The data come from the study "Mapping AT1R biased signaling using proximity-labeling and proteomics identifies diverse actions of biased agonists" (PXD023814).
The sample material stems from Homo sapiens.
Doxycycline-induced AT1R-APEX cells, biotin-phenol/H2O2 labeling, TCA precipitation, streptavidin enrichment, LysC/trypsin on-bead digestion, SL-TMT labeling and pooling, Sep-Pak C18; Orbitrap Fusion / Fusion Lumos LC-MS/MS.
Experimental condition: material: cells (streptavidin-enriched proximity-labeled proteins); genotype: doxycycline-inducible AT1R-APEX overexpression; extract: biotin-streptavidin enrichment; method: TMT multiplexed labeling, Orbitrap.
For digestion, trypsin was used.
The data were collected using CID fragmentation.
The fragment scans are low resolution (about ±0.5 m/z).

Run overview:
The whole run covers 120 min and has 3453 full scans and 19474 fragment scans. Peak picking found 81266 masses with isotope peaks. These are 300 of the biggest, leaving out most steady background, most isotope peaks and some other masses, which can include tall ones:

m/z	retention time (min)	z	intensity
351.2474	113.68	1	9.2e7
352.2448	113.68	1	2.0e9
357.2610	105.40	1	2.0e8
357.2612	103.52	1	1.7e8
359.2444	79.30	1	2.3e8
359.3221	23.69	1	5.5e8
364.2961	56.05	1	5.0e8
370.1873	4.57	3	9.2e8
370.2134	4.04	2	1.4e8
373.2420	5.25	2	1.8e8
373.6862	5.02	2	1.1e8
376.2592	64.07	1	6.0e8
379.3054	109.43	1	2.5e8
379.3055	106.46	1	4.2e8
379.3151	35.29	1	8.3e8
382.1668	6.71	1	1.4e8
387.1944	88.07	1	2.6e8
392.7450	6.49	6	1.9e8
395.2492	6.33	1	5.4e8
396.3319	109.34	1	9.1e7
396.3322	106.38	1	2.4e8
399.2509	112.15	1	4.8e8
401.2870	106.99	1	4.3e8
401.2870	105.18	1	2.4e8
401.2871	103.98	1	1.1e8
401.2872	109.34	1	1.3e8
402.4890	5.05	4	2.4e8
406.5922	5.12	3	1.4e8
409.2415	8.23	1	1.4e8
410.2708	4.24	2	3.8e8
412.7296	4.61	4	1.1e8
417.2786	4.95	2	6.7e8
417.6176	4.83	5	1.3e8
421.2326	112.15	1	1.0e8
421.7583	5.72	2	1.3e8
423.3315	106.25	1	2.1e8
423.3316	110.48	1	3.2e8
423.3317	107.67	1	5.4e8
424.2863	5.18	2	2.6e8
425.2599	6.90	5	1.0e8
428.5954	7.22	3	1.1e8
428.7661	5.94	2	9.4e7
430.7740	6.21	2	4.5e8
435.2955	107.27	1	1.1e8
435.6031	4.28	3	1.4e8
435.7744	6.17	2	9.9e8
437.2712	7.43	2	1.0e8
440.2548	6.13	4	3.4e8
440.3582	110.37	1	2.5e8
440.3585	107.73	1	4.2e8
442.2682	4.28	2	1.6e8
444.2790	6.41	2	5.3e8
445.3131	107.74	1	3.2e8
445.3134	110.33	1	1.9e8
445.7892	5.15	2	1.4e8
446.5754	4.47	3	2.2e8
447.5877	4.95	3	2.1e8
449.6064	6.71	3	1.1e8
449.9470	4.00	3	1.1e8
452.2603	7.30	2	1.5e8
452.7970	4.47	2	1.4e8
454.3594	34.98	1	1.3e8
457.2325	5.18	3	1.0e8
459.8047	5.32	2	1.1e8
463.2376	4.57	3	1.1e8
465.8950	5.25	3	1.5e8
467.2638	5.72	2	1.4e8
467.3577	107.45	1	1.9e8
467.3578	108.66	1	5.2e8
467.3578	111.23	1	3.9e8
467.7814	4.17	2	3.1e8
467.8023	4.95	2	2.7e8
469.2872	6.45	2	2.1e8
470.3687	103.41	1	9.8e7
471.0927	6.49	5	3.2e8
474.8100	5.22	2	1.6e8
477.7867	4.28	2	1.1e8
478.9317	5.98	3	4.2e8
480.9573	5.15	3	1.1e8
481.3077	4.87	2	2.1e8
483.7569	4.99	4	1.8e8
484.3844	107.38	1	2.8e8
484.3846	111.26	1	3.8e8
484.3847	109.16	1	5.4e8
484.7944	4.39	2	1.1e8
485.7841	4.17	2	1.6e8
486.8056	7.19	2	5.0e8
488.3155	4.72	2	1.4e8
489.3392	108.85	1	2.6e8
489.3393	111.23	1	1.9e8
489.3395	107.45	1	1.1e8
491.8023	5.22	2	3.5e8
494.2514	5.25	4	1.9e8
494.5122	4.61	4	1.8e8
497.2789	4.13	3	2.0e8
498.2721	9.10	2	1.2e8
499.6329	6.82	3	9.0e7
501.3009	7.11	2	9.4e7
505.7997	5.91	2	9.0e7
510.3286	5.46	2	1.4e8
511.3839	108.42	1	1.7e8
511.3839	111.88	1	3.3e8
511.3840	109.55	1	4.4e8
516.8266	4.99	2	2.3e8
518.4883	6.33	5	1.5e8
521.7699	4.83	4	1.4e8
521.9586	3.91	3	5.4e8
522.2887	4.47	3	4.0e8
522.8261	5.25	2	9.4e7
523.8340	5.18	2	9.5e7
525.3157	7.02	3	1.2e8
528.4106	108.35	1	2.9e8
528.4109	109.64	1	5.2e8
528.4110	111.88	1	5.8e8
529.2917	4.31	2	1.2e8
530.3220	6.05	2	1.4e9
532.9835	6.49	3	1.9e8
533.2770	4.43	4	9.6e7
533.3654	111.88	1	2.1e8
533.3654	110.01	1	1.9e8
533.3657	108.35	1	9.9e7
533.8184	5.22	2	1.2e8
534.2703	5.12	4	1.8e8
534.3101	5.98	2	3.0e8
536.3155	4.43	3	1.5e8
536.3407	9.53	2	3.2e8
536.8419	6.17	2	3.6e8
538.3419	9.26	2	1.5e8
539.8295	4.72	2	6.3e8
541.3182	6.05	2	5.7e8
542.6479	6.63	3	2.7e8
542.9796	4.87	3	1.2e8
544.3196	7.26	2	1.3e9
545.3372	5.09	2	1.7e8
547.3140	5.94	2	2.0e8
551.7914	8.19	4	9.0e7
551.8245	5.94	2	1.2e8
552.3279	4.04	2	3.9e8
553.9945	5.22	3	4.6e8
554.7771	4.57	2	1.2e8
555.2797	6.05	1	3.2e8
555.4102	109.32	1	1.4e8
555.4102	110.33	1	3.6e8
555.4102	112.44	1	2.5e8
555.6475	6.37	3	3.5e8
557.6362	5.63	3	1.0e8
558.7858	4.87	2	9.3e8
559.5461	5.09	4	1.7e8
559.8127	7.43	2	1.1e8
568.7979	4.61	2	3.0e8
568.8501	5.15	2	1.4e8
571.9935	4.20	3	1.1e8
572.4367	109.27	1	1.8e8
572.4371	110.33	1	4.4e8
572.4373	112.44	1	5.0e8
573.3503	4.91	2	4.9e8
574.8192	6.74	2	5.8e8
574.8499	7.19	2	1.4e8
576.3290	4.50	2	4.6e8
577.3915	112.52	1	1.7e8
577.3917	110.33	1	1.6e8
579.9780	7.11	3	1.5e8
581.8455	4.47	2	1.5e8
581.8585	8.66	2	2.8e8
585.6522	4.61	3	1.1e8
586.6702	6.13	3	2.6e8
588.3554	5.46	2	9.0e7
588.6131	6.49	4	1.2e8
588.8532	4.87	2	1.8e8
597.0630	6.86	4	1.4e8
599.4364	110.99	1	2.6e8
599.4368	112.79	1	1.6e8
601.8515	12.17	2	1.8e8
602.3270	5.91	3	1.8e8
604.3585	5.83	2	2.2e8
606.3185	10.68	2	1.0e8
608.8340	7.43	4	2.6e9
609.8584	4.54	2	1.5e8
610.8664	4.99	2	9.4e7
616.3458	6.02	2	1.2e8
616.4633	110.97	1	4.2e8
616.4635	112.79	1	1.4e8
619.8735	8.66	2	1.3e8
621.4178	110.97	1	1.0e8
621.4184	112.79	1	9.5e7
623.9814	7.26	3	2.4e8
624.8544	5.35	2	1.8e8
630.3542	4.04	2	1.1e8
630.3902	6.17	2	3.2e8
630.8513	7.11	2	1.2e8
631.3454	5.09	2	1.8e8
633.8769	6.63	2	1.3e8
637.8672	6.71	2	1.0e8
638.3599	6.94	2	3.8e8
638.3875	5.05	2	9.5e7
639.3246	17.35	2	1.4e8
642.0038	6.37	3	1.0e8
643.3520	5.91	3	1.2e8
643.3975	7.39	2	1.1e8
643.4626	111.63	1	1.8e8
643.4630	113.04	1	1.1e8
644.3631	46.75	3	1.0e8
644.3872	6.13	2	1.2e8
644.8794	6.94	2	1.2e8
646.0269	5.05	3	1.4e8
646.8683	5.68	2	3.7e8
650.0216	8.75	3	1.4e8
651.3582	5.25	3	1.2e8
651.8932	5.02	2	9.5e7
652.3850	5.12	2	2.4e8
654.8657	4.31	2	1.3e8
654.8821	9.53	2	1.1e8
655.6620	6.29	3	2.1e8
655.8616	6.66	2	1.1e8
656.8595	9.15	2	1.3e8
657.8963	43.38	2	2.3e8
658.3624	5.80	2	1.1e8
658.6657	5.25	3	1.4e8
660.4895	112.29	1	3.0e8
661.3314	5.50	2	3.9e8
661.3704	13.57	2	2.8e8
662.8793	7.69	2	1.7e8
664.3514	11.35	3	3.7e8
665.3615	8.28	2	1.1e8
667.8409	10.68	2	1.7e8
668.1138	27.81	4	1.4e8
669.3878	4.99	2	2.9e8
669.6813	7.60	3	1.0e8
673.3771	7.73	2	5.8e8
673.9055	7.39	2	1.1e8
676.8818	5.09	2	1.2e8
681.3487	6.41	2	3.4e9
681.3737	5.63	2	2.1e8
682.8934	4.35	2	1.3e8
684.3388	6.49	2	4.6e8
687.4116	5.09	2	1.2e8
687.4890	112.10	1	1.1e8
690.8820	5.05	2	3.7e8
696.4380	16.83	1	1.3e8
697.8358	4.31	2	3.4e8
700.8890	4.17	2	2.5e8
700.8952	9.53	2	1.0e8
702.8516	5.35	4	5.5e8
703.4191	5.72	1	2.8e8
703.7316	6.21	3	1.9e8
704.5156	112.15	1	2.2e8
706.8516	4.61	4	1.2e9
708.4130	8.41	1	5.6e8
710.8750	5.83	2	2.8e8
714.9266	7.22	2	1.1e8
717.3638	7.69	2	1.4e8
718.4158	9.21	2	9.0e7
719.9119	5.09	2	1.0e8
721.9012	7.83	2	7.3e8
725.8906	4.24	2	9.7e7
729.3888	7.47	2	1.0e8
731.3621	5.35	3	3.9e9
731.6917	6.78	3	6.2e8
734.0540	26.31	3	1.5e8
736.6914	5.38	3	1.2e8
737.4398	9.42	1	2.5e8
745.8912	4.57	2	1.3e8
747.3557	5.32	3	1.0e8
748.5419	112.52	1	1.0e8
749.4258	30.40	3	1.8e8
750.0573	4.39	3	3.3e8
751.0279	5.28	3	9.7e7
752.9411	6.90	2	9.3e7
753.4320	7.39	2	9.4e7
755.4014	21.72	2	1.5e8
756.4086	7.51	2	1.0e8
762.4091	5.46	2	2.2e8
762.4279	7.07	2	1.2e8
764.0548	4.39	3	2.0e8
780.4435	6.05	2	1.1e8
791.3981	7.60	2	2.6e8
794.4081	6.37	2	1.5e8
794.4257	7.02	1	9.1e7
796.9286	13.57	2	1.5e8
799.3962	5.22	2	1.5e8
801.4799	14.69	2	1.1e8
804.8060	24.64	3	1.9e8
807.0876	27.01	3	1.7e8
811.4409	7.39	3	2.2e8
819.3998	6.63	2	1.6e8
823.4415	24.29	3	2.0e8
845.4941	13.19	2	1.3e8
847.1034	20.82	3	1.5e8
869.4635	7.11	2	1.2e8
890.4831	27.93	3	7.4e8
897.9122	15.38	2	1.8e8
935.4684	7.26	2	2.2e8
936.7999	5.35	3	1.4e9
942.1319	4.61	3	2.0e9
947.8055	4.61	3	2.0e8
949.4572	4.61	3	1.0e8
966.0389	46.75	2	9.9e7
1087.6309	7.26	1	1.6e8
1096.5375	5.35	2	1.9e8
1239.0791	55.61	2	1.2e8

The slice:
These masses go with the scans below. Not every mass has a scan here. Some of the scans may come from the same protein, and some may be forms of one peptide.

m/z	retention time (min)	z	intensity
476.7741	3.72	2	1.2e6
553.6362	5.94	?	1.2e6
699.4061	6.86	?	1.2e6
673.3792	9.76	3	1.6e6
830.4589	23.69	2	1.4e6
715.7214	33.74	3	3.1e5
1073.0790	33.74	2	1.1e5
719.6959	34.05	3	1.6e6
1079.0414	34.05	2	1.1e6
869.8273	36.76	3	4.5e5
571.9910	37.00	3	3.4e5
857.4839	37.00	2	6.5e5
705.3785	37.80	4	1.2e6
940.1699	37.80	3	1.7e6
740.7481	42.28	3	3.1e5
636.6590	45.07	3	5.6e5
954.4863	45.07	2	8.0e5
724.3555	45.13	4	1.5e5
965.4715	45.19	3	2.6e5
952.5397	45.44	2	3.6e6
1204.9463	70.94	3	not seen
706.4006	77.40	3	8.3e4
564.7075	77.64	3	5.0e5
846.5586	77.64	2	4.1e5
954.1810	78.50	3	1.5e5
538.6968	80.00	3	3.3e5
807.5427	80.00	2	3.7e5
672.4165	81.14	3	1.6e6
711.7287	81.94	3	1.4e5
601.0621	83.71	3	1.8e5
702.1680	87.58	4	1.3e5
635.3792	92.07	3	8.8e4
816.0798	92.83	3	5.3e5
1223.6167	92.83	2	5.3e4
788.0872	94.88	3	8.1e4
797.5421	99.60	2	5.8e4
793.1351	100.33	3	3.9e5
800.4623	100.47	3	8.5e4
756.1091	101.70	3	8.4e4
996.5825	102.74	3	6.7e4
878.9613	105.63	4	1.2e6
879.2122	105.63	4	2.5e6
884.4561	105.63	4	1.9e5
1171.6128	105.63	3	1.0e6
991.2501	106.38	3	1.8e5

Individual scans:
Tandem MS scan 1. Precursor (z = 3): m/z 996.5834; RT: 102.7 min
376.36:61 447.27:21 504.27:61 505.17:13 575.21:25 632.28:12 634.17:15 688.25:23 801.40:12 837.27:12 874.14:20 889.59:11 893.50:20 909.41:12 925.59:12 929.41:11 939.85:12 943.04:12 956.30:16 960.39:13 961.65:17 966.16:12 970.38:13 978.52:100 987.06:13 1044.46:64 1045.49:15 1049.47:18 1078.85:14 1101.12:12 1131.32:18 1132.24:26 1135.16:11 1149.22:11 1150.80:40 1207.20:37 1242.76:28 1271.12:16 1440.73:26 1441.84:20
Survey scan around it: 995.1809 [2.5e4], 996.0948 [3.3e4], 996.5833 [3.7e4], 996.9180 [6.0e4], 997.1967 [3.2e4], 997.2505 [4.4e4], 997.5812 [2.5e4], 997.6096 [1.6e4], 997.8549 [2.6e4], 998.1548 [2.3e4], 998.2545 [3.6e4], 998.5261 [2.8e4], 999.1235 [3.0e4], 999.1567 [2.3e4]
Plausible peptides:
  [TMT6plex]-GTLMELGISPIVTSGLIM[Oxidation]QLLAGAK[TMT6plex]: 0.99
Ion assignments:
  1044.46 b8
  504.27 y3
  376.36 y1
  1150.80 b20^2+
  1207.20 b21^2+
  1242.76 b22^2+
  1440.73 b12
  575.21 y4
  688.25 y5
  447.27 y2
  1441.84 b12 iso1
  1131.32 b9
  1271.12 b23^2+
  956.30 b17^2+
  1045.49 b8 iso1
  505.17 y3 iso1
  801.40 y6
  632.28 b4
  929.41 y7

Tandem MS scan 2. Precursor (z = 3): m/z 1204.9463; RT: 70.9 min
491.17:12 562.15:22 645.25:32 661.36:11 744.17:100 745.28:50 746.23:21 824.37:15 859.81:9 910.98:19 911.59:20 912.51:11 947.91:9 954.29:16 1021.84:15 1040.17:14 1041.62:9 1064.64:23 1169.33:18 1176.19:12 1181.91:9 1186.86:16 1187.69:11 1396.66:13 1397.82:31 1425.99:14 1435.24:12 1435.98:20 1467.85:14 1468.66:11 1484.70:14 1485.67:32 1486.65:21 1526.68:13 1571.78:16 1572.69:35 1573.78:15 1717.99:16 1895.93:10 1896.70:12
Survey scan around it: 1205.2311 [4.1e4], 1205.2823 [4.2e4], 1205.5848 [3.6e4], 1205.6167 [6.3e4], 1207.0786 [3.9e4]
Plausible peptides:
  [TMT6plex]-DANDVPIQC[Carbamidomethyl]EISPLISYAGEGLESYVADK[TMT6plex] selected as M+1: 0.95
Ion assignments:
  744.17 b5
  745.28 b5 iso1
  645.25 b4
  1064.64 y18^2+ or b8-18
  562.15 y3
  911.59 y6
  1717.99 y14
  954.29 b7
  1571.78 b12
  824.37 y5
  1467.85 y12
  1484.70 b11
  1396.66 y11
  491.17 y2
  661.36 y4
  912.51 y6 iso1
  1468.66 y12 iso1
  859.81 y14^2+
  947.91 b15^2+

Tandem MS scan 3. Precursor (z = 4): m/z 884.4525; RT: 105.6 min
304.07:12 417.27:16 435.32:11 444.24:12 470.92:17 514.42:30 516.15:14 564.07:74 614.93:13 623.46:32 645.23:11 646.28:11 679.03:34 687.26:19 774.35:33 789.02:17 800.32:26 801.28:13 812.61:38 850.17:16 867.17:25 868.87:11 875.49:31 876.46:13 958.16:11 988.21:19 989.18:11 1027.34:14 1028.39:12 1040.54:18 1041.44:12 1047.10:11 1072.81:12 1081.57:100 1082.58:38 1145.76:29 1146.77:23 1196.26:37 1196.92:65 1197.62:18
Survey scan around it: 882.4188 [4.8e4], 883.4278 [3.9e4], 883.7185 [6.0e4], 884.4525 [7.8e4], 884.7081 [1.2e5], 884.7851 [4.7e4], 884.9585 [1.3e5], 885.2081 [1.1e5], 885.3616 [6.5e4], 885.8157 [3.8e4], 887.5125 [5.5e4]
Plausible peptides:
  [TMT6plex]-SPSWISASVTEPLEQVEAEAALLTEEVLER and a sodium ion in place of a proton (+21.982 Da), position not fixed by the fragments: 0.40
Ion assignments:
  1196.26 y21^2+
  774.35 y6
  623.46 b10^2+
  875.49 y7
  1145.76 y20^2+
  800.32 b5
  687.26 b4
  988.21 y8
  417.27 y3
  516.15 y4
  1027.34 b8-18
  876.46 y7 iso1
  801.28 b5 iso1
  304.07 y2
  645.23 y5
  989.18 y8 iso1

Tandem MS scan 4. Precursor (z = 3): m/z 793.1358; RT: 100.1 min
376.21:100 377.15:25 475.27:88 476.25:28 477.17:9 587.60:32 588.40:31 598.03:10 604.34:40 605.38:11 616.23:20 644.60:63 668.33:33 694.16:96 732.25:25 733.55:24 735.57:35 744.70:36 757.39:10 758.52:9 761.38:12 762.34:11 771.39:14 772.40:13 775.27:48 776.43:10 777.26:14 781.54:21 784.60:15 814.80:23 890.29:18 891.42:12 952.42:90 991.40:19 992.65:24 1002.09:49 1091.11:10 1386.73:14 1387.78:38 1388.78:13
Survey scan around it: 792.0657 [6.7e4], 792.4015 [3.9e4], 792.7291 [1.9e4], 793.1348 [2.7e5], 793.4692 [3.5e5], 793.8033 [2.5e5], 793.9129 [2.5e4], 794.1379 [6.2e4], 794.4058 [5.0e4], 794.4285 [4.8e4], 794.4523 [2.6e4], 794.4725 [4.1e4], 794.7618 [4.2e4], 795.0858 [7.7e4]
Plausible peptides:
  [TMT6plex]-FVTAIWNLLVTTGQEVK[TMT6plex]: 0.99
Ion assignments:
  376.21 y1
  694.16 b10^2+
  952.42 b15^2+
  475.27 y2
  644.60 b9^2+
  604.34 y3
  744.70 b11^2+
  735.57 b11-18^2+
  587.60 b8^2+
  732.25 y4
  992.65 b16-18^2+ or y16-17^2+
  991.40 y7
  771.39 y5-18
  1386.73 b10
  761.38 b5
  605.38 y3 iso1

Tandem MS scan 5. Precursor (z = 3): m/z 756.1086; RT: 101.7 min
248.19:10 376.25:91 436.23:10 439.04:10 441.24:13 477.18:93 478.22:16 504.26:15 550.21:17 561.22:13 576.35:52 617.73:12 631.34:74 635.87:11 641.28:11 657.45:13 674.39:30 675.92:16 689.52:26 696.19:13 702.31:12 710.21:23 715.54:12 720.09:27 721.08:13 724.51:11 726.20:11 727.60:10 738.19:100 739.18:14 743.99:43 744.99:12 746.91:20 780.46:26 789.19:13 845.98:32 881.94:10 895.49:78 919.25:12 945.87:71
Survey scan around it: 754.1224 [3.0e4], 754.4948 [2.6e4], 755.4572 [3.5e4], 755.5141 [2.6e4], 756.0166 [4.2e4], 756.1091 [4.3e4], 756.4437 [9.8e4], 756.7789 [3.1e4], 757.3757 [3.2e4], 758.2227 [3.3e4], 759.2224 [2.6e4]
Plausible peptides:
  [TMT6plex]-SDVWSFGILLTELVTK[TMT6plex]: 0.90
Ion assignments:
  477.18 y2
  376.25 y1
  895.49 b14^2+
  945.87 b15^2+
  576.35 y3
  845.98 b13^2+
  674.39 b10^2+
  780.46 b12-18^2+
  689.52 y4
  478.22 y2 iso1
  561.22 b8^2+
  617.73 b9^2+

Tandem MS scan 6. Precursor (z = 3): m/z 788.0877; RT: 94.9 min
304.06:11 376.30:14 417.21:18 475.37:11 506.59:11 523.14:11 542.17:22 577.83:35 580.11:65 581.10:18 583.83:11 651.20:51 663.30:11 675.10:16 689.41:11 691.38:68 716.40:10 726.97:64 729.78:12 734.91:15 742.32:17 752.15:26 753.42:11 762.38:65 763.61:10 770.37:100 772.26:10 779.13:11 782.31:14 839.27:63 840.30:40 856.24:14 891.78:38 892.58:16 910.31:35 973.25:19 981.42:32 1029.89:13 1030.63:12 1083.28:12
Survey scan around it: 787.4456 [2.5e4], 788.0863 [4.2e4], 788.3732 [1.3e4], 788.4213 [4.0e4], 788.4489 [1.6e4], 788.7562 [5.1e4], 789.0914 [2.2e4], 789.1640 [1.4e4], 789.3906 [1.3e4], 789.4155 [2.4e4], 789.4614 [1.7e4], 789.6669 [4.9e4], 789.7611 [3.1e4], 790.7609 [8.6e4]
Plausible peptides:
  [TMT6plex]-LPNLVDMAAQVAAGMAYIER: 0.90
Ion assignments:
  691.38 b11^2+
  762.38 b13^2+
  580.11 y4
  726.97 b12^2+
  839.27 y7
  651.20 y5
  840.30 y7 iso1
  891.78 b16^2+
  577.83 b9^2+
  910.31 y8
  981.42 y9
  542.17 b8^2+
  973.25 b17^2+
  581.10 y4 iso1
  417.21 y3
  782.31 y6
  856.24 b15^2+
  1029.89 b18^2+
  304.06 y2
  753.42 b13-18^2+

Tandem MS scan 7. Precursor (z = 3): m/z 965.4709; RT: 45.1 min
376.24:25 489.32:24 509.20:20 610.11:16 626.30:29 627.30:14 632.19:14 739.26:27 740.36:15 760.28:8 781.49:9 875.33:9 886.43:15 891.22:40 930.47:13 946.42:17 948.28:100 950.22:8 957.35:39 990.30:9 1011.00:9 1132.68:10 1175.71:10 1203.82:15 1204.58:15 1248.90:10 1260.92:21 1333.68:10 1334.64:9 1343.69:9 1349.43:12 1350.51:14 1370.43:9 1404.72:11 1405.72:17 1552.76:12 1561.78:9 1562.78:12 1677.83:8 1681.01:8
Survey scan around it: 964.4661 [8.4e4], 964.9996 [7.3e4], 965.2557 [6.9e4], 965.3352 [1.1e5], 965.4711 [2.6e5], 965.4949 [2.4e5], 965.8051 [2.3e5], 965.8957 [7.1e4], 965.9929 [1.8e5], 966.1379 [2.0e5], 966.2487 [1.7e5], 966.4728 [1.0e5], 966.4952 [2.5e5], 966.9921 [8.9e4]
Plausible peptides:
  [TMT6plex]-WTDQDDDEDLVDTC[Carbamidomethyl]AFLHIK[TMT6plex]: 0.99
Ion assignments:
  957.35 y6
  626.30 y3
  739.26 y4
  376.24 y1
  489.32 y2
  1203.82 b18^2+
  886.43 y5
  740.36 y4 iso1
  632.19 b3
  627.30 y3 iso1
  1349.43 b9
  1333.68 y9
  875.33 b5
  1011.00 y15^2+
  781.49 b11^2+
  1334.64 y9 iso1
  990.30 b6
  760.28 b4

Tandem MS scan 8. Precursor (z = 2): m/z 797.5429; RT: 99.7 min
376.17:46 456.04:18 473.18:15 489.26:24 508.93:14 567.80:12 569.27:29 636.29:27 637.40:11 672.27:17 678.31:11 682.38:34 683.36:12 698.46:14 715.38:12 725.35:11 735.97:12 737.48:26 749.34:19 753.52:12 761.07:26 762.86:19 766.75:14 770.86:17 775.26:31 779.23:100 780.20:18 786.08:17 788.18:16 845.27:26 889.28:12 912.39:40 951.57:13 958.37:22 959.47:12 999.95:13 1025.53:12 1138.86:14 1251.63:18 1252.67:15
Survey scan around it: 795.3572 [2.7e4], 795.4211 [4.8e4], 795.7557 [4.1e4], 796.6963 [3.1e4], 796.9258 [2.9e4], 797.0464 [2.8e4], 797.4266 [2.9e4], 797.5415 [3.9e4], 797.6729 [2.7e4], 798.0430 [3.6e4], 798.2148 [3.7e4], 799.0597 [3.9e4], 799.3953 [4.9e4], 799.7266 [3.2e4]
Plausible peptides:
  [TMT6plex]-IILLYIFLK[TMT6plex]: 0.99
Ion assignments:
  376.17 y1
  912.39 y5
  682.38 b4
  569.27 b3
  636.29 y3
  845.27 b5
  489.26 y2
  958.37 b6
  749.34 y4
  1251.63 y8
  456.04 b2
  1252.67 y8 iso1
  959.47 b6 iso1
  683.36 b4 iso1
  1025.53 y6
  637.40 y3 iso1

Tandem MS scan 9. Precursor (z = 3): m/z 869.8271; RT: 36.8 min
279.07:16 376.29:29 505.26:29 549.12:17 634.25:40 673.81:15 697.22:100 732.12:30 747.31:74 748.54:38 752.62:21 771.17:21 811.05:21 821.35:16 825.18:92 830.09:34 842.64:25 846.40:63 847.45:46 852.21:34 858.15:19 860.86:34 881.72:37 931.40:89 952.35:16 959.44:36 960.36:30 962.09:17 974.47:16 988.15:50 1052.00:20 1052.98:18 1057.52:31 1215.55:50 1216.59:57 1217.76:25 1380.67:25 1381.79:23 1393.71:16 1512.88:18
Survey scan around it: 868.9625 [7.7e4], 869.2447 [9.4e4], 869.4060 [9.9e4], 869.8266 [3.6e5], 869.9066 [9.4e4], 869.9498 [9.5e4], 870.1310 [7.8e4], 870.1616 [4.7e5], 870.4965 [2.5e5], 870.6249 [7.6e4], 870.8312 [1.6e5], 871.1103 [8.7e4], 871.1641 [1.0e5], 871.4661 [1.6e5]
Plausible peptides:
  [TMT6plex]-ILETGETLEPAGAHLVLEEK[TMT6plex]: 0.90
Ion assignments:
  697.22 y11^2+
  825.18 b14^2+
  931.40 b16^2+
  747.31 y4
  846.40 y5
  1215.55 b9
  634.25 y3
  881.72 b15^2+
  959.44 y6
  505.26 y2
  376.29 y1
  1052.00 b18^2+
  952.35 y16-18^2+

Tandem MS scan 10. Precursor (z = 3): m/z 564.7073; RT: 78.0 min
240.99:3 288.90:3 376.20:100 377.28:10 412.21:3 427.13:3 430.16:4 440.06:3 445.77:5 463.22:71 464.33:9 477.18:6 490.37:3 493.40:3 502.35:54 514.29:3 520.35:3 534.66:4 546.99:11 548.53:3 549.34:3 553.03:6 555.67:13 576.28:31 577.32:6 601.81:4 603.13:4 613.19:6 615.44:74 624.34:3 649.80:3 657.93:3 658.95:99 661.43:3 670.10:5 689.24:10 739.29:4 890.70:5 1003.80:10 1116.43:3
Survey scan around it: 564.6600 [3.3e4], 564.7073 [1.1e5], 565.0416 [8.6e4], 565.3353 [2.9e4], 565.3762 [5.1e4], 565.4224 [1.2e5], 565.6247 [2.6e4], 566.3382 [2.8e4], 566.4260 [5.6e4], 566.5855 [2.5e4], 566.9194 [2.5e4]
Plausible peptides:
  [TMT6plex]-ILFSSLILISK[TMT6plex]: 0.99
Ion assignments:
  376.20 y1
  658.95 b10^2+
  615.44 b9^2+
  463.22 y2
  576.28 y3
  689.24 y4
  1003.80 b7
  377.28 y1 iso1
  464.33 y2 iso1
  577.32 y3 iso1
  445.77 b6^2+
  649.80 b10-18^2+

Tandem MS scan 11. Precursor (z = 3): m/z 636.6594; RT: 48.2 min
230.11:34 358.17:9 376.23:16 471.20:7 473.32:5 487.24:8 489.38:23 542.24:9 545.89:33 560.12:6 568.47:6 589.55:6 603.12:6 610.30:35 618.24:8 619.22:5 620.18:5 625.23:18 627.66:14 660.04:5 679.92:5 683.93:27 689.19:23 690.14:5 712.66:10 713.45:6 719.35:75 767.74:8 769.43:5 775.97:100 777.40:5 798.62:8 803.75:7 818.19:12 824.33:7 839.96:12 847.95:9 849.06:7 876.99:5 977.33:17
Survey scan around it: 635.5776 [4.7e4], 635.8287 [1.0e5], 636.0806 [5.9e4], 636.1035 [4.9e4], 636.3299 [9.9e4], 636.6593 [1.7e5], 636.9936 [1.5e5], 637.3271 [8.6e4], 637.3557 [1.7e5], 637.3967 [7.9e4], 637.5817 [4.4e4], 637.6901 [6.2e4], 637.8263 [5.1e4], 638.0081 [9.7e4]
Plausible peptides:
  [TMT6plex]-VTTMDAELEFAIQPN: 0.99
Ion assignments:
  775.97 b12^2+
  719.35 b11^2+
  610.30 b9^2+
  230.11 y2
  545.89 b8^2+
  683.93 b10^2+
  689.19 y6
  489.38 b7^2+
  977.33 b7
  818.19 y7
  839.96 b13^2+
  542.24 y5
  358.17 y3
  471.20 y4
  690.14 y6 iso1
  777.40 b5

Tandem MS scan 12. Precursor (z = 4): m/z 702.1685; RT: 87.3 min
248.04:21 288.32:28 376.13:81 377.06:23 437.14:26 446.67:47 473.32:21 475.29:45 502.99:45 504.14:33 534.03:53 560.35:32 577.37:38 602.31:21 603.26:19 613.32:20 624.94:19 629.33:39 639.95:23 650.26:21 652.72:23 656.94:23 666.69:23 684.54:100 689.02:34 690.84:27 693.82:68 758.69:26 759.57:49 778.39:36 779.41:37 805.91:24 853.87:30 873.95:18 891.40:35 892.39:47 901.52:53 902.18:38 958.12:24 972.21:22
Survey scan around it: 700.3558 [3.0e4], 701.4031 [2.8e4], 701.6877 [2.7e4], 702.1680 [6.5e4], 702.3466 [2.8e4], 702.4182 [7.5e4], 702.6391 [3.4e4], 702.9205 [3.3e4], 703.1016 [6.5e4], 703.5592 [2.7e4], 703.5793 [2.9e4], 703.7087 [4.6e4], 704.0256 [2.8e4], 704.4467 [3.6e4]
Plausible peptides:
  [TMT6plex]-RVPVPTSHSGSLALGLPHLPSPK[TMT6plex]: 0.80
Ion assignments:
  376.13 y1
  901.52 b16^2+
  502.99 y7^2+
  778.39 b5
  560.35 y3
  377.06 y1 iso1
  473.32 y2

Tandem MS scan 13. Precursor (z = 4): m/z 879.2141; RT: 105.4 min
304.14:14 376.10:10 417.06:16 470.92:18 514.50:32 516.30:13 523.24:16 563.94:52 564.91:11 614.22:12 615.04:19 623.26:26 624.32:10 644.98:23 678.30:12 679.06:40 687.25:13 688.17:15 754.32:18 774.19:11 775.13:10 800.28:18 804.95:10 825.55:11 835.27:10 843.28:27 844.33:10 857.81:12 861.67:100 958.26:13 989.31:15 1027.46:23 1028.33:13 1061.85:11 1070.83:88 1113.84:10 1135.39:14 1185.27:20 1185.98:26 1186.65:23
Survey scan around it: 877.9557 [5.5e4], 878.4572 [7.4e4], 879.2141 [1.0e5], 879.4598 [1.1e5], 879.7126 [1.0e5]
Plausible peptides:
  [TMT6plex]-SPSWISASVTEPLEQVEAEAALLTEEVLER selected as M+1: 0.90
Ion assignments:
  1070.83 b18^2+
  644.98 y5
  1027.46 b8-18
  1185.27 y21^2+
  800.28 b5
  417.06 y3
  1135.39 b19^2+
  304.14 y2
  687.25 b4
  958.26 b7
  516.30 y4
  1028.33 b8-18 iso1
  774.19 y6

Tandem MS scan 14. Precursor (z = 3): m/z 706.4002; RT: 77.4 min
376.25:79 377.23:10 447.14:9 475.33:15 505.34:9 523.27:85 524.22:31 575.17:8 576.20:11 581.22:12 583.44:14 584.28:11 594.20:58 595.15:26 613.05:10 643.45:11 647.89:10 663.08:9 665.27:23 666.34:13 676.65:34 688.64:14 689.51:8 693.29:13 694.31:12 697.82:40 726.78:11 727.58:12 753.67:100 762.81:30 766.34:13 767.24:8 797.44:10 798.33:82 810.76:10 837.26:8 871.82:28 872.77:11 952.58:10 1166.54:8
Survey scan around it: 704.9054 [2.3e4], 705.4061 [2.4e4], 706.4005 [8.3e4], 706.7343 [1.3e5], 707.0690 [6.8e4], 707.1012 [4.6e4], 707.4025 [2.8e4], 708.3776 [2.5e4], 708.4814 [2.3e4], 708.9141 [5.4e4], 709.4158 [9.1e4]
Plausible peptides:
  [TMT6plex]-SPYFLSQLWTAAFK[TMT6plex]: 0.99
Ion assignments:
  523.27 y2
  798.33 b12^2+
  376.25 y1
  594.20 y3
  697.82 y10^2+
  676.65 b9^2+
  524.22 y2 iso1
  762.81 b11^2+
  871.82 b13^2+
  595.15 y3 iso1
  665.27 y4
  583.44 b8^2+
  766.34 y5
  576.20 y3-18
  726.78 b10^2+
  952.58 y6
  377.23 y1 iso1
  837.26 b5
  767.24 y5 iso1

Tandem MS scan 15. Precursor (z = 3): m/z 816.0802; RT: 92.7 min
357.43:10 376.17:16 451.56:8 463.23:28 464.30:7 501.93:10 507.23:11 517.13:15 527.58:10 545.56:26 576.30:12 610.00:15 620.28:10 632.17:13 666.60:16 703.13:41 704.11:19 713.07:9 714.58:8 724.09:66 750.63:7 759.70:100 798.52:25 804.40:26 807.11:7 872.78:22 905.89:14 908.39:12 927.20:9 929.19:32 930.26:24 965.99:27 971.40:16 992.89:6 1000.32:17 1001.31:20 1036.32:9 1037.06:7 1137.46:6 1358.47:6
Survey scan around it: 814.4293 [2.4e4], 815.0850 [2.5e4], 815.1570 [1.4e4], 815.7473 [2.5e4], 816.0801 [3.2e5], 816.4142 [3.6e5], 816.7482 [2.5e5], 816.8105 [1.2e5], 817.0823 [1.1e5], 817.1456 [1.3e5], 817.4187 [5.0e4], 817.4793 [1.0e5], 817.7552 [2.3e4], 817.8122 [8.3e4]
Plausible peptides:
  [Acetyl]-MDDLDALLADLESTTSHISK[TMT6plex]: 0.99
Ion assignments:
  759.70 y12^2+
  724.09 y11^2+
  703.13 b6
  929.19 b8
  463.23 y2
  965.99 y16^2+
  872.78 y14^2+
  704.11 b6 iso1
  1000.32 b9
  666.60 y10^2+
  376.17 y1
  610.00 y9^2+
  517.13 b4
  632.17 b5
  908.39 y15^2+
  576.30 y3
  501.93 y7^2+
  357.43 y4^2+
  1036.32 b19^2+
  807.11 y13-18^2+
  464.30 y2 iso1
  1137.46 y19^2+
  992.89 b18^2+

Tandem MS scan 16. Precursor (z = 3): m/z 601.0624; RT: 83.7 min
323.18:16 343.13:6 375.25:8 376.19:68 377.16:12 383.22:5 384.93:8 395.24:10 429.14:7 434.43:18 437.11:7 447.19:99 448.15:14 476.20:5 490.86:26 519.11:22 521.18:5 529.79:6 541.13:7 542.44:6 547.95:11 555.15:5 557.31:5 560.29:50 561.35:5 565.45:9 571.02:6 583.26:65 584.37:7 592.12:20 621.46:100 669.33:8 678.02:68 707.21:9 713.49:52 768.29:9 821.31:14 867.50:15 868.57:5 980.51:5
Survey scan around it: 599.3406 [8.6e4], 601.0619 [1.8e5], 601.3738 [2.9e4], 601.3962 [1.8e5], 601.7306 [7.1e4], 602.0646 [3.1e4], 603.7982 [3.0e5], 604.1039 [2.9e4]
Plausible peptides:
  [TMT6plex]-IIQLAVINFLAK[TMT6plex]: 0.99
Ion assignments:
  621.46 b9^2+
  447.19 y2
  678.02 b10^2+
  376.19 y1
  713.49 b11^2+
  560.29 y3
  490.86 b7^2+
  434.43 b6^2+
  867.50 b6
  821.31 y5
  448.15 y2 iso1
  377.16 y1 iso1
  547.95 b8^2+
  768.29 b5
  707.21 y4
  429.14 y2-18
  343.13 b1
  561.35 y3 iso1
  980.51 b7
  868.57 b6 iso1

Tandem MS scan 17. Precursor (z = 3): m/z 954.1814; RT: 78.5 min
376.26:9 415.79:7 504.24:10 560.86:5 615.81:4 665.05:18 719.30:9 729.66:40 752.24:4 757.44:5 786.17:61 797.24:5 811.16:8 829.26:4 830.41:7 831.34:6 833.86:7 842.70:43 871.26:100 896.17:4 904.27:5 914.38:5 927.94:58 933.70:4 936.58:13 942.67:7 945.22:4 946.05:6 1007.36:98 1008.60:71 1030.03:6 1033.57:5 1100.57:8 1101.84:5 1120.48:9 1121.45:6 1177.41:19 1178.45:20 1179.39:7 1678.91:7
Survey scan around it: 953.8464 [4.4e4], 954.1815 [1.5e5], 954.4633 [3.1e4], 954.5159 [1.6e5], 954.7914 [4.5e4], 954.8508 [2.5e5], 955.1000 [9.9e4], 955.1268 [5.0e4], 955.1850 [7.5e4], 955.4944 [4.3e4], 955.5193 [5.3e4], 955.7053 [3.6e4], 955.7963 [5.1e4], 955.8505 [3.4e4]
Plausible peptides:
  [TMT6plex]-GEIIDPFVEVEIIGLPVDC[Carbamidomethyl]C[Carbamidomethyl]K[TMT6plex]: 0.90
Ion assignments:
  871.26 b14^2+
  1007.36 y6
  786.17 b12^2+
  927.94 b15^2+
  842.70 b13^2+
  729.66 b11^2+
  1177.41 y8
  665.05 b10^2+
  504.24 y6^2+
  376.26 y1
  1120.48 y7
  811.16 y4
  1100.57 b8
  1121.45 y7 iso1
  757.44 b5
  560.86 y7^2+

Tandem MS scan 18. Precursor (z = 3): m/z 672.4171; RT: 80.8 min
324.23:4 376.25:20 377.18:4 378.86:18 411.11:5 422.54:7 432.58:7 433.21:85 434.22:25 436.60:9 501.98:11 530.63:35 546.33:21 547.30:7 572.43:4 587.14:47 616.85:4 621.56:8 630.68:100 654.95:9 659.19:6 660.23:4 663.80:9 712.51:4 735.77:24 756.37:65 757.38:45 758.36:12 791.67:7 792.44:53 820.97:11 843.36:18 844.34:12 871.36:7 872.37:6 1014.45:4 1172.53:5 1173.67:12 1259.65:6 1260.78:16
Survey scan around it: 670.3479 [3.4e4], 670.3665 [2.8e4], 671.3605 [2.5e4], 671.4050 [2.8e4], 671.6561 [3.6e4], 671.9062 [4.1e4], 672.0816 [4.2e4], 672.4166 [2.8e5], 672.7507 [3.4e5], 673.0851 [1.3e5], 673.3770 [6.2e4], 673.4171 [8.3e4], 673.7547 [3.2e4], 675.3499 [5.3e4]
Plausible peptides:
  [TMT6plex]-SALASVIMGLSPILGK[TMT6plex]: 0.99
Ion assignments:
  630.68 b11^2+
  433.21 y2
  756.37 y5
  792.44 b14^2+
  587.14 b10^2+
  530.63 b9^2+
  434.22 y2 iso1
  735.77 b13^2+
  546.33 y3
  376.25 y1
  843.36 y6
  378.86 y5^2+
  844.34 y6 iso1
  501.98 b8^2+
  820.97 b15^2+
  547.30 y3 iso1
  871.36 b7
  1259.65 b11
  1172.53 b10
  377.18 y1 iso1
  572.43 b4

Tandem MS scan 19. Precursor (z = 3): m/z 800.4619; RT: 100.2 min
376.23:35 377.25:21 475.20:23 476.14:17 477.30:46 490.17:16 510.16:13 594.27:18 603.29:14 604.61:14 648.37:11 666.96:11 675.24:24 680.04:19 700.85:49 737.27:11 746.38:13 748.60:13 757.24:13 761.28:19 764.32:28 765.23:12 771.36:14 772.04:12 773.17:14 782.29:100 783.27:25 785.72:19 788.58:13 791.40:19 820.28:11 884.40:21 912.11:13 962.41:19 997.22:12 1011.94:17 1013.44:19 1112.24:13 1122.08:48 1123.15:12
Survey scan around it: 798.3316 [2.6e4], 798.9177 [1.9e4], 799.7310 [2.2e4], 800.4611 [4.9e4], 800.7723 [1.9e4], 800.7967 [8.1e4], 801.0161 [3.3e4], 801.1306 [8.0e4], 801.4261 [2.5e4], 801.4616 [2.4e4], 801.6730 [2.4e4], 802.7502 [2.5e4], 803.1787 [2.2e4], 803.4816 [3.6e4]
Against scan 4, the neutral mass is about 21.98 Da heavier. Shared peaks include scan 4's b5, y1 and y2. Moved by the same mass: that scan's y7 to 1013.44.
Plausible peptides:
  [TMT6plex]-FVTAIWNLLVTTGQEVK[TMT6plex] with a sodium ion in place of a proton (+21.982 Da); the site is not settled: 0.90
Ion assignments:
  376.23 y1
  475.20 y2
  761.28 b5
  1013.44 y7
  962.41 y15^2+
  1011.94 y16^2+
  912.11 y14^2+
  820.28 y12^2+
  737.27 y4-17
  648.37 b4

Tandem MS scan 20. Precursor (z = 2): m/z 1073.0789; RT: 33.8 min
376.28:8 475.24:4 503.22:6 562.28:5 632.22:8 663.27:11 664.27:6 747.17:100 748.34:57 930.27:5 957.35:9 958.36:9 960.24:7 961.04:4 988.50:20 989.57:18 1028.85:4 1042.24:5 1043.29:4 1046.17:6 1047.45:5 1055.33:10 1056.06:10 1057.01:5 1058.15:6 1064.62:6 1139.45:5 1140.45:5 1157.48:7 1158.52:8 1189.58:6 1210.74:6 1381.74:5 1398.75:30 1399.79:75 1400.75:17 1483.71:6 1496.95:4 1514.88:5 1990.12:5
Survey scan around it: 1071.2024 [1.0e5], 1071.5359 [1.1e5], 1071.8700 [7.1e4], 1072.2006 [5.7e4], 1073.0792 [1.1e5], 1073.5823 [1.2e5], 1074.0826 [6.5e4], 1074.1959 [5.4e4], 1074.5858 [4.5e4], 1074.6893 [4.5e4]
Plausible peptides:
  [TMT6plex]-GSEEDPLLSPVETWK[TMT6plex]: 0.99
Ion assignments:
  747.17 b5
  748.34 b5 iso1
  1398.75 y10
  988.50 y6
  663.27 y3
  957.35 b7
  632.22 b4
  376.28 y1
  1157.48 b9
  503.22 b3
  664.27 y3 iso1
  562.28 y2
  1140.45 b9-17
  1381.74 y10-17
  1139.45 b9-18
  475.24 a3

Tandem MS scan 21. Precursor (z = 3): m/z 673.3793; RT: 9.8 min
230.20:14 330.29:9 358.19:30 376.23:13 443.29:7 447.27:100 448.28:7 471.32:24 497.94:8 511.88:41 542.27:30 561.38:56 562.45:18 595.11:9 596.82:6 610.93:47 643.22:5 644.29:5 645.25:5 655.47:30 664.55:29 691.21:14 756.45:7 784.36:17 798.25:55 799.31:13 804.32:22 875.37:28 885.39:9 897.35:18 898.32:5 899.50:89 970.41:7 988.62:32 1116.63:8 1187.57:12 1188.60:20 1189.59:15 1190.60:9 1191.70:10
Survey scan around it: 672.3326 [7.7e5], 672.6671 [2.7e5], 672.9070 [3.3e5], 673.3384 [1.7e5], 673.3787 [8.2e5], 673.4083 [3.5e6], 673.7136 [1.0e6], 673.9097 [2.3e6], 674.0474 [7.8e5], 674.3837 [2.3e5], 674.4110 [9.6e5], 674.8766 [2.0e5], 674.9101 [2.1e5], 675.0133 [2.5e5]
Plausible peptides:
  [TMT6plex]-SQVLVEHVVPASEPAAR: 0.90
Ion assignments:
  561.38 b8^2+
  798.25 y8
  610.93 b9^2+
  511.88 b7^2+
  897.35 y9
  799.31 y8 iso1
  885.39 b6
  1116.63 y11-17
  443.29 b6^2+
  756.45 b5
  898.32 y9 iso1

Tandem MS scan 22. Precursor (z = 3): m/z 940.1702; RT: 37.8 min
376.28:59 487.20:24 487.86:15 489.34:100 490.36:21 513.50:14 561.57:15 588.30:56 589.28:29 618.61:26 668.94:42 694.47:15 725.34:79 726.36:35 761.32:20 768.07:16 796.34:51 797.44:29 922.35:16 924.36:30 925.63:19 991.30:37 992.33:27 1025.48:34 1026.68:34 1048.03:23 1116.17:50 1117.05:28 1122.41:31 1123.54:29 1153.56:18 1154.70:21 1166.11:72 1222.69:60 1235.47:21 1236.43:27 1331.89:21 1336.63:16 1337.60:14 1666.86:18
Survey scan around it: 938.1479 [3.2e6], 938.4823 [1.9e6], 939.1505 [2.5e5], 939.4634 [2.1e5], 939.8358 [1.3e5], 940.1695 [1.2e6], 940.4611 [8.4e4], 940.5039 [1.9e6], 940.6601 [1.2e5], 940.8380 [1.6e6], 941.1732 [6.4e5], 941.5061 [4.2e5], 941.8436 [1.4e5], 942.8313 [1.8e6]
Plausible peptides:
  [TMT6plex]-TEETATEMLTSELQTQAHVIK[TMT6plex]: 0.99
Ion assignments:
  489.34 y2
  725.34 y4
  376.28 y1
  588.30 y3
  796.34 y5
  668.94 b10^2+
  991.30 b7
  726.36 y4 iso1
  1025.48 y7
  1122.41 b8
  924.36 y6
  797.44 y5 iso1
  992.33 b7 iso1
  1235.47 b9
  490.36 y2 iso1
  761.32 b5
  1153.56 y8
  1336.63 b10
  768.07 b12-18^2+
  513.50 y7^2+
  1337.60 b10 iso1

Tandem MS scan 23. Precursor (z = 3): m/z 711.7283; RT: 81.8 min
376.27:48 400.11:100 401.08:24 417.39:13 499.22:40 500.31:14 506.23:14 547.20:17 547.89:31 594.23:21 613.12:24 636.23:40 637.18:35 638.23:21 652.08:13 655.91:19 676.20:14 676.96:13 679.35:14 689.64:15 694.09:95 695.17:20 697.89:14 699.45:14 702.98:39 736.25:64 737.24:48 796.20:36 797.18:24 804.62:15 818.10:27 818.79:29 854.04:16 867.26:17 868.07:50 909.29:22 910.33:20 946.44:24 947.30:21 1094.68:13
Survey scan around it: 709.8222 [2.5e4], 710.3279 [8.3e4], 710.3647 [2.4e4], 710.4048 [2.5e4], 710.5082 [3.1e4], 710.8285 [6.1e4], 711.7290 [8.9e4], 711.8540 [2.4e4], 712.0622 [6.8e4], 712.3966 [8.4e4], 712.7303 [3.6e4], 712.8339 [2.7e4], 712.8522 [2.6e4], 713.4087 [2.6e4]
Plausible peptides:
  [TMT6plex]-FLFVPLFMLC[Carbamidomethyl]HVPQR: 0.99
Ion assignments:
  400.11 y3
  736.25 b4
  499.22 y4
  636.23 y5
  796.20 y6
  818.10 b11^2+
  401.08 y3 iso1
  946.44 b6
  797.18 y6 iso1
  909.29 y7
  594.23 y9^2+
  867.26 b12^2+
  547.20 b7^2+
  500.31 y4 iso1
  699.45 y11^2+

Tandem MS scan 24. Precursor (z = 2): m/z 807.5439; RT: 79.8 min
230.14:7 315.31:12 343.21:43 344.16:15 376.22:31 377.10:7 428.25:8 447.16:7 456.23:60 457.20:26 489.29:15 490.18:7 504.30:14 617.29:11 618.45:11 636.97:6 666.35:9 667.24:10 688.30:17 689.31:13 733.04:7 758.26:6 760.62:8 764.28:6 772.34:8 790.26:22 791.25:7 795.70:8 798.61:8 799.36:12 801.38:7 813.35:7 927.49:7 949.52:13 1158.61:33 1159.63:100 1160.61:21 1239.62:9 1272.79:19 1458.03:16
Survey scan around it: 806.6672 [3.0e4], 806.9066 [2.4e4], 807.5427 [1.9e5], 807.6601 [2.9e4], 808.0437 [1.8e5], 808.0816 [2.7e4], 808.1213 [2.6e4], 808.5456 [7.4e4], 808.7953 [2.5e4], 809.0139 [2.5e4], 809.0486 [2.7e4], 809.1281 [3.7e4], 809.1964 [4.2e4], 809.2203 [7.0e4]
Plausible peptides:
  [TMT6plex]-LLPLFLAQLK[TMT6plex]: 0.99
Ion assignments:
  456.23 b2
  343.21 b1
  1158.61 y8
  376.22 y1
  688.30 y4
  489.29 y2
  799.36 p-17^2+
  617.29 y3
  666.35 b4
  428.25 a2
  798.61 p-18^2+
  490.18 y2 iso1
  813.35 b5
  801.38 y5
  377.10 y1 iso1

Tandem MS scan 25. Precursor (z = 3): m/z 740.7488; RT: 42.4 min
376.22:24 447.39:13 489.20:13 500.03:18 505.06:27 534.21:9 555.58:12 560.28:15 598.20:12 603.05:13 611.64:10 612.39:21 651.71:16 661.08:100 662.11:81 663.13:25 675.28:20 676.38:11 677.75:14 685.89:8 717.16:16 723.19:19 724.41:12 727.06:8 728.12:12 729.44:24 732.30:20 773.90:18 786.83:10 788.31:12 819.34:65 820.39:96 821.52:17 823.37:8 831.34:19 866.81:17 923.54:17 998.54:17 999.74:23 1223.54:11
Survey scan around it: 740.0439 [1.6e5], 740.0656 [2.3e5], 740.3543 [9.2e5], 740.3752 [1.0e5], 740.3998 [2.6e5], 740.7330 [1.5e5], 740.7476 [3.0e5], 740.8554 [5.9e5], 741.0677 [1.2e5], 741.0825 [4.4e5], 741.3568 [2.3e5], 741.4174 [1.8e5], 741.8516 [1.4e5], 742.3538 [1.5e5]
Plausible peptides:
  [TMT6plex]-RNDYDDTIPILDALK[TMT6plex]: 0.99
Ion assignments:
  376.22 y1
  675.28 y4
  831.34 b12^2+
  998.54 y7
  866.81 b13^2+
  560.28 y3
  489.20 y2
  447.39 b5^2+
  598.20 b3-17
  788.31 y5
  676.38 y4 iso1
  611.64 b8^2+

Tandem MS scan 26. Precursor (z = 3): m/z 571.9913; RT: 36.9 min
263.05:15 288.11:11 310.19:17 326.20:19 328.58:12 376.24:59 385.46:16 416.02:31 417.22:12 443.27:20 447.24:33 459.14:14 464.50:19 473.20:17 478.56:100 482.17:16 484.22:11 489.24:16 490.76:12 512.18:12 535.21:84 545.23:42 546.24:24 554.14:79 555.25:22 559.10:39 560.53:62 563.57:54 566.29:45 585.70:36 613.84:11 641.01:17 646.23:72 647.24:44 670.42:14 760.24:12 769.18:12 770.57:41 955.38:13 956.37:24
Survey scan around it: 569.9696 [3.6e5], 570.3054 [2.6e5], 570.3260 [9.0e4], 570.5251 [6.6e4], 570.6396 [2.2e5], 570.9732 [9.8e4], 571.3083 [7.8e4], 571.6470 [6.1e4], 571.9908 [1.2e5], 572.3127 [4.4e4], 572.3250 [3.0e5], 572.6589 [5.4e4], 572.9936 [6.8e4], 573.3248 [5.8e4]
Plausible peptides:
  [TMT6plex]-SLEPIDALTEQLR: 0.99
Ion assignments:
  478.56 b7^2+
  535.21 b8^2+
  646.23 y5
  545.23 y4
  770.57 b12^2+
  559.10 b3
  585.70 b9^2+
  416.02 y3 or y7^2+
  473.20 y8^2+
  955.38 b7
  769.18 b5
  288.11 y2

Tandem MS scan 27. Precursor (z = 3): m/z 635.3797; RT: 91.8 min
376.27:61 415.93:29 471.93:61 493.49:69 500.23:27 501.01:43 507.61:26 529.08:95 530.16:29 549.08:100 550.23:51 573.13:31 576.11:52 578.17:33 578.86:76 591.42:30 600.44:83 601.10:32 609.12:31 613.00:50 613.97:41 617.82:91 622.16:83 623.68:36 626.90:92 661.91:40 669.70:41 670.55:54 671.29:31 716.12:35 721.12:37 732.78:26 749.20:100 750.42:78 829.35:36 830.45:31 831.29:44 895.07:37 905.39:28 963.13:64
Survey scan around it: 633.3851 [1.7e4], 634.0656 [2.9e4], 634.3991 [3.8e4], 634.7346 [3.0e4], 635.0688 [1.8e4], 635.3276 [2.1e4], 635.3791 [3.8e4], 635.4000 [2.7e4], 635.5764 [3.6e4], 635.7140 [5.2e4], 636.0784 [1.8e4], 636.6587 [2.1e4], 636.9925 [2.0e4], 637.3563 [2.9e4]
Plausible peptides:
  [TMT6plex]-LIIFILGGVSLNEMR: 0.90
Ion assignments:
  749.20 y6
  549.08 y4
  622.16 b10^2+
  829.35 b5
  578.17 b9^2+
  415.93 y7-18^2+ or y7-17^2+
  905.39 y8
  500.23 b7^2+

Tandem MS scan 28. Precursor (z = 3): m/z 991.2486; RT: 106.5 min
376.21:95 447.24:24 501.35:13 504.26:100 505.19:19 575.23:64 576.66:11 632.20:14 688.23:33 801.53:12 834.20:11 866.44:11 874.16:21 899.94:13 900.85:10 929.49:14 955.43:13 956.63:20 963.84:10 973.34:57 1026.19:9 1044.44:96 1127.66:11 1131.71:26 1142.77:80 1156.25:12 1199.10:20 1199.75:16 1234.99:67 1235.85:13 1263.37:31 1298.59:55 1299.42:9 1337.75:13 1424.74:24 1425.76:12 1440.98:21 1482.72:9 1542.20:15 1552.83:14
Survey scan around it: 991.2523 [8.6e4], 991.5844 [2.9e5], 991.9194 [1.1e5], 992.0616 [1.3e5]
Against scan 1, this peptide measures about 16.00 Da lighter. Shared peaks include that scan's b17^2+, y1, y2, y3, y4, y5, y6 and y7. Shifted by that mass, divided by the ion's charge: scan 1's b20^2+ to 1142.77, b21^2+ to 1199.10, b22^2+ to 1234.99, b23^2+ to 1263.37.
Plausible peptides:
  [TMT6plex]-GTLMELGISPIVTSGLIMQLLAGAK[TMT6plex]: 0.99
Ion assignments:
  504.26 y3
  1044.44 b8
  376.21 y1
  1142.77 b20^2+
  1234.99 b22^2+
  575.23 y4
  1298.59 b24^2+
  688.23 y5
  1263.37 b23^2+
  1131.71 b9
  447.24 y2
  874.16 b6
  1440.98 b12
  1199.10 b21^2+
  956.63 b17^2+
  505.19 y3 iso1
  929.49 y7
  632.20 b4
  899.94 b16^2+
  501.35 b3
  801.53 y6

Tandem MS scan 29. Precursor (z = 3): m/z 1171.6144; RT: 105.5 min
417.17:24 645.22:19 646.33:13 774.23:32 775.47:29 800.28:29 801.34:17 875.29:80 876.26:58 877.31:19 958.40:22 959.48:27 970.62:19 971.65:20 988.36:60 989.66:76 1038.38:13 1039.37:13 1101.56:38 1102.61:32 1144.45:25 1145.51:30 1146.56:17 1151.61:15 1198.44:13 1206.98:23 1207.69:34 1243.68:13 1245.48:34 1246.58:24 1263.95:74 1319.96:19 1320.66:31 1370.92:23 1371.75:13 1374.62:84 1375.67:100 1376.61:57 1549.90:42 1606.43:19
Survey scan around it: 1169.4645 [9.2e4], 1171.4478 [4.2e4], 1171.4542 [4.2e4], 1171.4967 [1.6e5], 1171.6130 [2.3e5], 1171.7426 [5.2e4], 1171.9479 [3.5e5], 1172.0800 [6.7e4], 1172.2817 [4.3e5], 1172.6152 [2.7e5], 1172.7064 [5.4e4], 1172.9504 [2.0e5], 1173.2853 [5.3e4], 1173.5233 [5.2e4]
Plausible peptides:
  [TMT6plex]-SPSWISASVTEPLEQVEAEAALLTEEVLER: 0.90
Ion assignments:
  1374.62 b11
  875.29 y7
  988.36 y8
  1549.90 y28^2+
  1101.56 y9
  1245.48 b10
  1102.61 y9 iso1
  774.23 y6
  800.28 b5
  1144.45 b9
  417.17 y3
  1246.58 b10 iso1
  1206.98 b21^2+
  958.40 b7
  645.22 y5
  1319.96 b23^2+
  801.34 b5 iso1
  1243.68 y11

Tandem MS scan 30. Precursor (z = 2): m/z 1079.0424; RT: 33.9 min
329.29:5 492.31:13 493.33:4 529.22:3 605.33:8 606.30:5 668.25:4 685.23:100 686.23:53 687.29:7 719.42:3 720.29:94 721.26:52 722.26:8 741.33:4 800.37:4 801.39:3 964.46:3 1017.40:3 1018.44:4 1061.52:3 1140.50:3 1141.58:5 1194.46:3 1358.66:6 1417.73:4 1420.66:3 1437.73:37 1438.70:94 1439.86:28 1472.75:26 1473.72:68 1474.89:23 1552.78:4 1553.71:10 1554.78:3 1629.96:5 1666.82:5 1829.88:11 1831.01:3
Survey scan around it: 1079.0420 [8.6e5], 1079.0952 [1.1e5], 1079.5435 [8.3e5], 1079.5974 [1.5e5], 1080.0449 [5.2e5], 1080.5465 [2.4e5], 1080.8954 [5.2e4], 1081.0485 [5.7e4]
Plausible peptides:
  [TMT6plex]-VYIDPFTYEDPNEAVR: 0.90
Ion assignments:
  685.23 y6
  720.29 b4
  686.23 y6 iso1
  721.26 b4 iso1
  1437.73 y12
  1472.75 b10
  492.31 b2
  605.33 b3
  329.29 b1
  1666.82 b12-17
  493.33 b2 iso1
  800.37 y7
  668.25 y6-17
  1552.78 y13
  1420.66 y12-17
  964.46 b6
  801.39 y7 iso1
  719.42 y12^2+

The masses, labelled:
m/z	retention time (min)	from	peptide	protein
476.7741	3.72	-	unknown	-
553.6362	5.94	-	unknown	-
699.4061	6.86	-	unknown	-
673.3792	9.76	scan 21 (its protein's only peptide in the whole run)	[TMT6plex]-SQVLVEHVVPASEPAAR	NKD2 (rests on one peptide)
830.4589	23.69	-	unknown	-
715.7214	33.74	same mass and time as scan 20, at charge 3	[TMT6plex]-GSEEDPLLSPVETWK[TMT6plex]	ARHGAP5
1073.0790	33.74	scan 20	[TMT6plex]-GSEEDPLLSPVETWK[TMT6plex]	ARHGAP5
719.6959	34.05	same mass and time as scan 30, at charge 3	[TMT6plex]-VYIDPFTYEDPNEAVR	EPHB4 (or a close relative)
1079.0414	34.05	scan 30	[TMT6plex]-VYIDPFTYEDPNEAVR	EPHB4 (or a close relative)
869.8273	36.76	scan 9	[TMT6plex]-ILETGETLEPAGAHLVLEEK[TMT6plex]	AKAP12
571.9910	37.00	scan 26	[TMT6plex]-SLEPIDALTEQLR	PLCH1
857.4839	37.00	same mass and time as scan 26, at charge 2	[TMT6plex]-SLEPIDALTEQLR	PLCH1
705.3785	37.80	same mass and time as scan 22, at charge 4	[TMT6plex]-TEETATEMLTSELQTQAHVIK[TMT6plex]	AKAP12
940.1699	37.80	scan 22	[TMT6plex]-TEETATEMLTSELQTQAHVIK[TMT6plex]	AKAP12
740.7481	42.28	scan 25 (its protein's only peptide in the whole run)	[TMT6plex]-RNDYDDTIPILDALK[TMT6plex]	MALT1 (rests on one peptide)
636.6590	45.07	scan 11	[TMT6plex]-VTTMDAELEFAIQPN	EZR (or a close relative)
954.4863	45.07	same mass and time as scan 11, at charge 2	[TMT6plex]-VTTMDAELEFAIQPN	EZR (or a close relative)
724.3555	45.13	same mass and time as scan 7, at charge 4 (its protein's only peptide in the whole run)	[TMT6plex]-WTDQDDDEDLVDTC[Carbamidomethyl]AFLHIK[TMT6plex]	CD302 (or a close relative) (rests on one peptide)
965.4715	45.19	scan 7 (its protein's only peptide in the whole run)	[TMT6plex]-WTDQDDDEDLVDTC[Carbamidomethyl]AFLHIK[TMT6plex]	CD302 (or a close relative) (rests on one peptide)
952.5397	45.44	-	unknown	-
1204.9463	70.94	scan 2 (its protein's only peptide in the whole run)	[TMT6plex]-DANDVPIQC[Carbamidomethyl]EISPLISYAGEGLESYVADK[TMT6plex] selected as M+1	UAP1 (rests on one peptide)
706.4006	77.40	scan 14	[TMT6plex]-SPYFLSQLWTAAFK[TMT6plex]	ARHGAP5
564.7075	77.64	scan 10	[TMT6plex]-ILFSSLILISK[TMT6plex]	CSE1L
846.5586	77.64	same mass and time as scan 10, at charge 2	[TMT6plex]-ILFSSLILISK[TMT6plex]	CSE1L
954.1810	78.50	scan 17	[TMT6plex]-GEIIDPFVEVEIIGLPVDC[Carbamidomethyl]C[Carbamidomethyl]K[TMT6plex]	PLCH1
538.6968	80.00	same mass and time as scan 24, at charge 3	[TMT6plex]-LLPLFLAQLK[TMT6plex]	PPP2R1A (or a close relative)
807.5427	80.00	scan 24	[TMT6plex]-LLPLFLAQLK[TMT6plex]	PPP2R1A (or a close relative)
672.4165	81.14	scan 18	[TMT6plex]-SALASVIMGLSPILGK[TMT6plex]	PPP2R1A
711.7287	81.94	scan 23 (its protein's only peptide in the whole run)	[TMT6plex]-FLFVPLFMLC[Carbamidomethyl]HVPQR	SLC29A2 (rests on one peptide)
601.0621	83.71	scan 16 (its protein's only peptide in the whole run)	[TMT6plex]-IIQLAVINFLAK[TMT6plex]	ASPM (rests on one peptide)
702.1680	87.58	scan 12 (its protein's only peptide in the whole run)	[TMT6plex]-RVPVPTSHSGSLALGLPHLPSPK[TMT6plex] (uncertain)	CCDC28B, if the peptide is right (rests on one peptide)
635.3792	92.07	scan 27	[TMT6plex]-LIIFILGGVSLNEMR	STXBP1
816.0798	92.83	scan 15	[Acetyl]-MDDLDALLADLESTTSHISK[TMT6plex]	PXN
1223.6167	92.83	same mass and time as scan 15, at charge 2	[Acetyl]-MDDLDALLADLESTTSHISK[TMT6plex]	PXN
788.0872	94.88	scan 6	[TMT6plex]-LPNLVDMAAQVAAGMAYIER	FYN
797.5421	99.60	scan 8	[TMT6plex]-IILLYIFLK[TMT6plex]	STXBP1
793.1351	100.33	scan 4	[TMT6plex]-FVTAIWNLLVTTGQEVK[TMT6plex]	CSE1L
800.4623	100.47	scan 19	[TMT6plex]-FVTAIWNLLVTTGQEVK[TMT6plex] + a sodium ion in place of a proton (+21.982 Da) (site open)	CSE1L
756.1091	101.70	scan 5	[TMT6plex]-SDVWSFGILLTELVTK[TMT6plex]	FYN
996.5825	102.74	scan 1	[TMT6plex]-GTLMELGISPIVTSGLIM[Oxidation]QLLAGAK[TMT6plex]	SEC61A1 (or a close relative)
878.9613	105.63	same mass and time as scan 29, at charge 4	[TMT6plex]-SPSWISASVTEPLEQVEAEAALLTEEVLER	AKAP12
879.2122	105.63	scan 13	[TMT6plex]-SPSWISASVTEPLEQVEAEAALLTEEVLER selected as M+1	AKAP12
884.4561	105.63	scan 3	[TMT6plex]-SPSWISASVTEPLEQVEAEAALLTEEVLER + a sodium ion in place of a proton (+21.982 Da) (site open) (only a guess)	AKAP12, if the peptide is right
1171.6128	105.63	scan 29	[TMT6plex]-SPSWISASVTEPLEQVEAEAALLTEEVLER	AKAP12
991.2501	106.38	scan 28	[TMT6plex]-GTLMELGISPIVTSGLIMQLLAGAK[TMT6plex]	SEC61A1 (or a close relative)

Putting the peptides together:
- Scans 4, 10 and 19: 2 peptides of Exportin-2 (CSE1L, P55060). These scans cover residues 207-217 and 293-309 of its 971 residues.
- Scans 5 and 6: 2 peptides of Tyrosine-protein kinase Fyn (FYN, P06241). These scans cover residues 364-383 and 447-462 of its 537 residues.
- Scans 8 and 27: 2 peptides of Syntaxin-binding protein 1 (STXBP1, P61764). These scans cover residues 407-415 and 537-551 of its 594 residues.
- Scans 9, 13, 22 and 29: 3 peptides of A-kinase anchor protein 12 (AKAP12, Q02952). These scans cover residues 910-939, 1437-1456 and 1564-1584 of its 1782 residues. Scan 3 may belong here too.
- Scans 14 and 20: 2 peptides of Rho GTPase-activating protein 5 (ARHGAP5, Q13017). These scans cover residues 641-654 and 1194-1208 of its 1502 residues.
- Scans 17 and 26: 2 peptides of 1-phosphatidylinositol 4,5-bisphosphate phosphodiesterase eta-1 (PLCH1, Q4KWH8). These scans cover residues 756-776 and 1535-1547 of its 1693 residues.
- Scans 18 and 24: 2 peptides of Serine/threonine-protein phosphatase 2A 65 kDa regulatory subunit A alpha isoform (PPP2R1A, P30153). These scans cover residues 343-358 and 365-374 of its 589 residues. 1 of the peptides could also come from a close relative.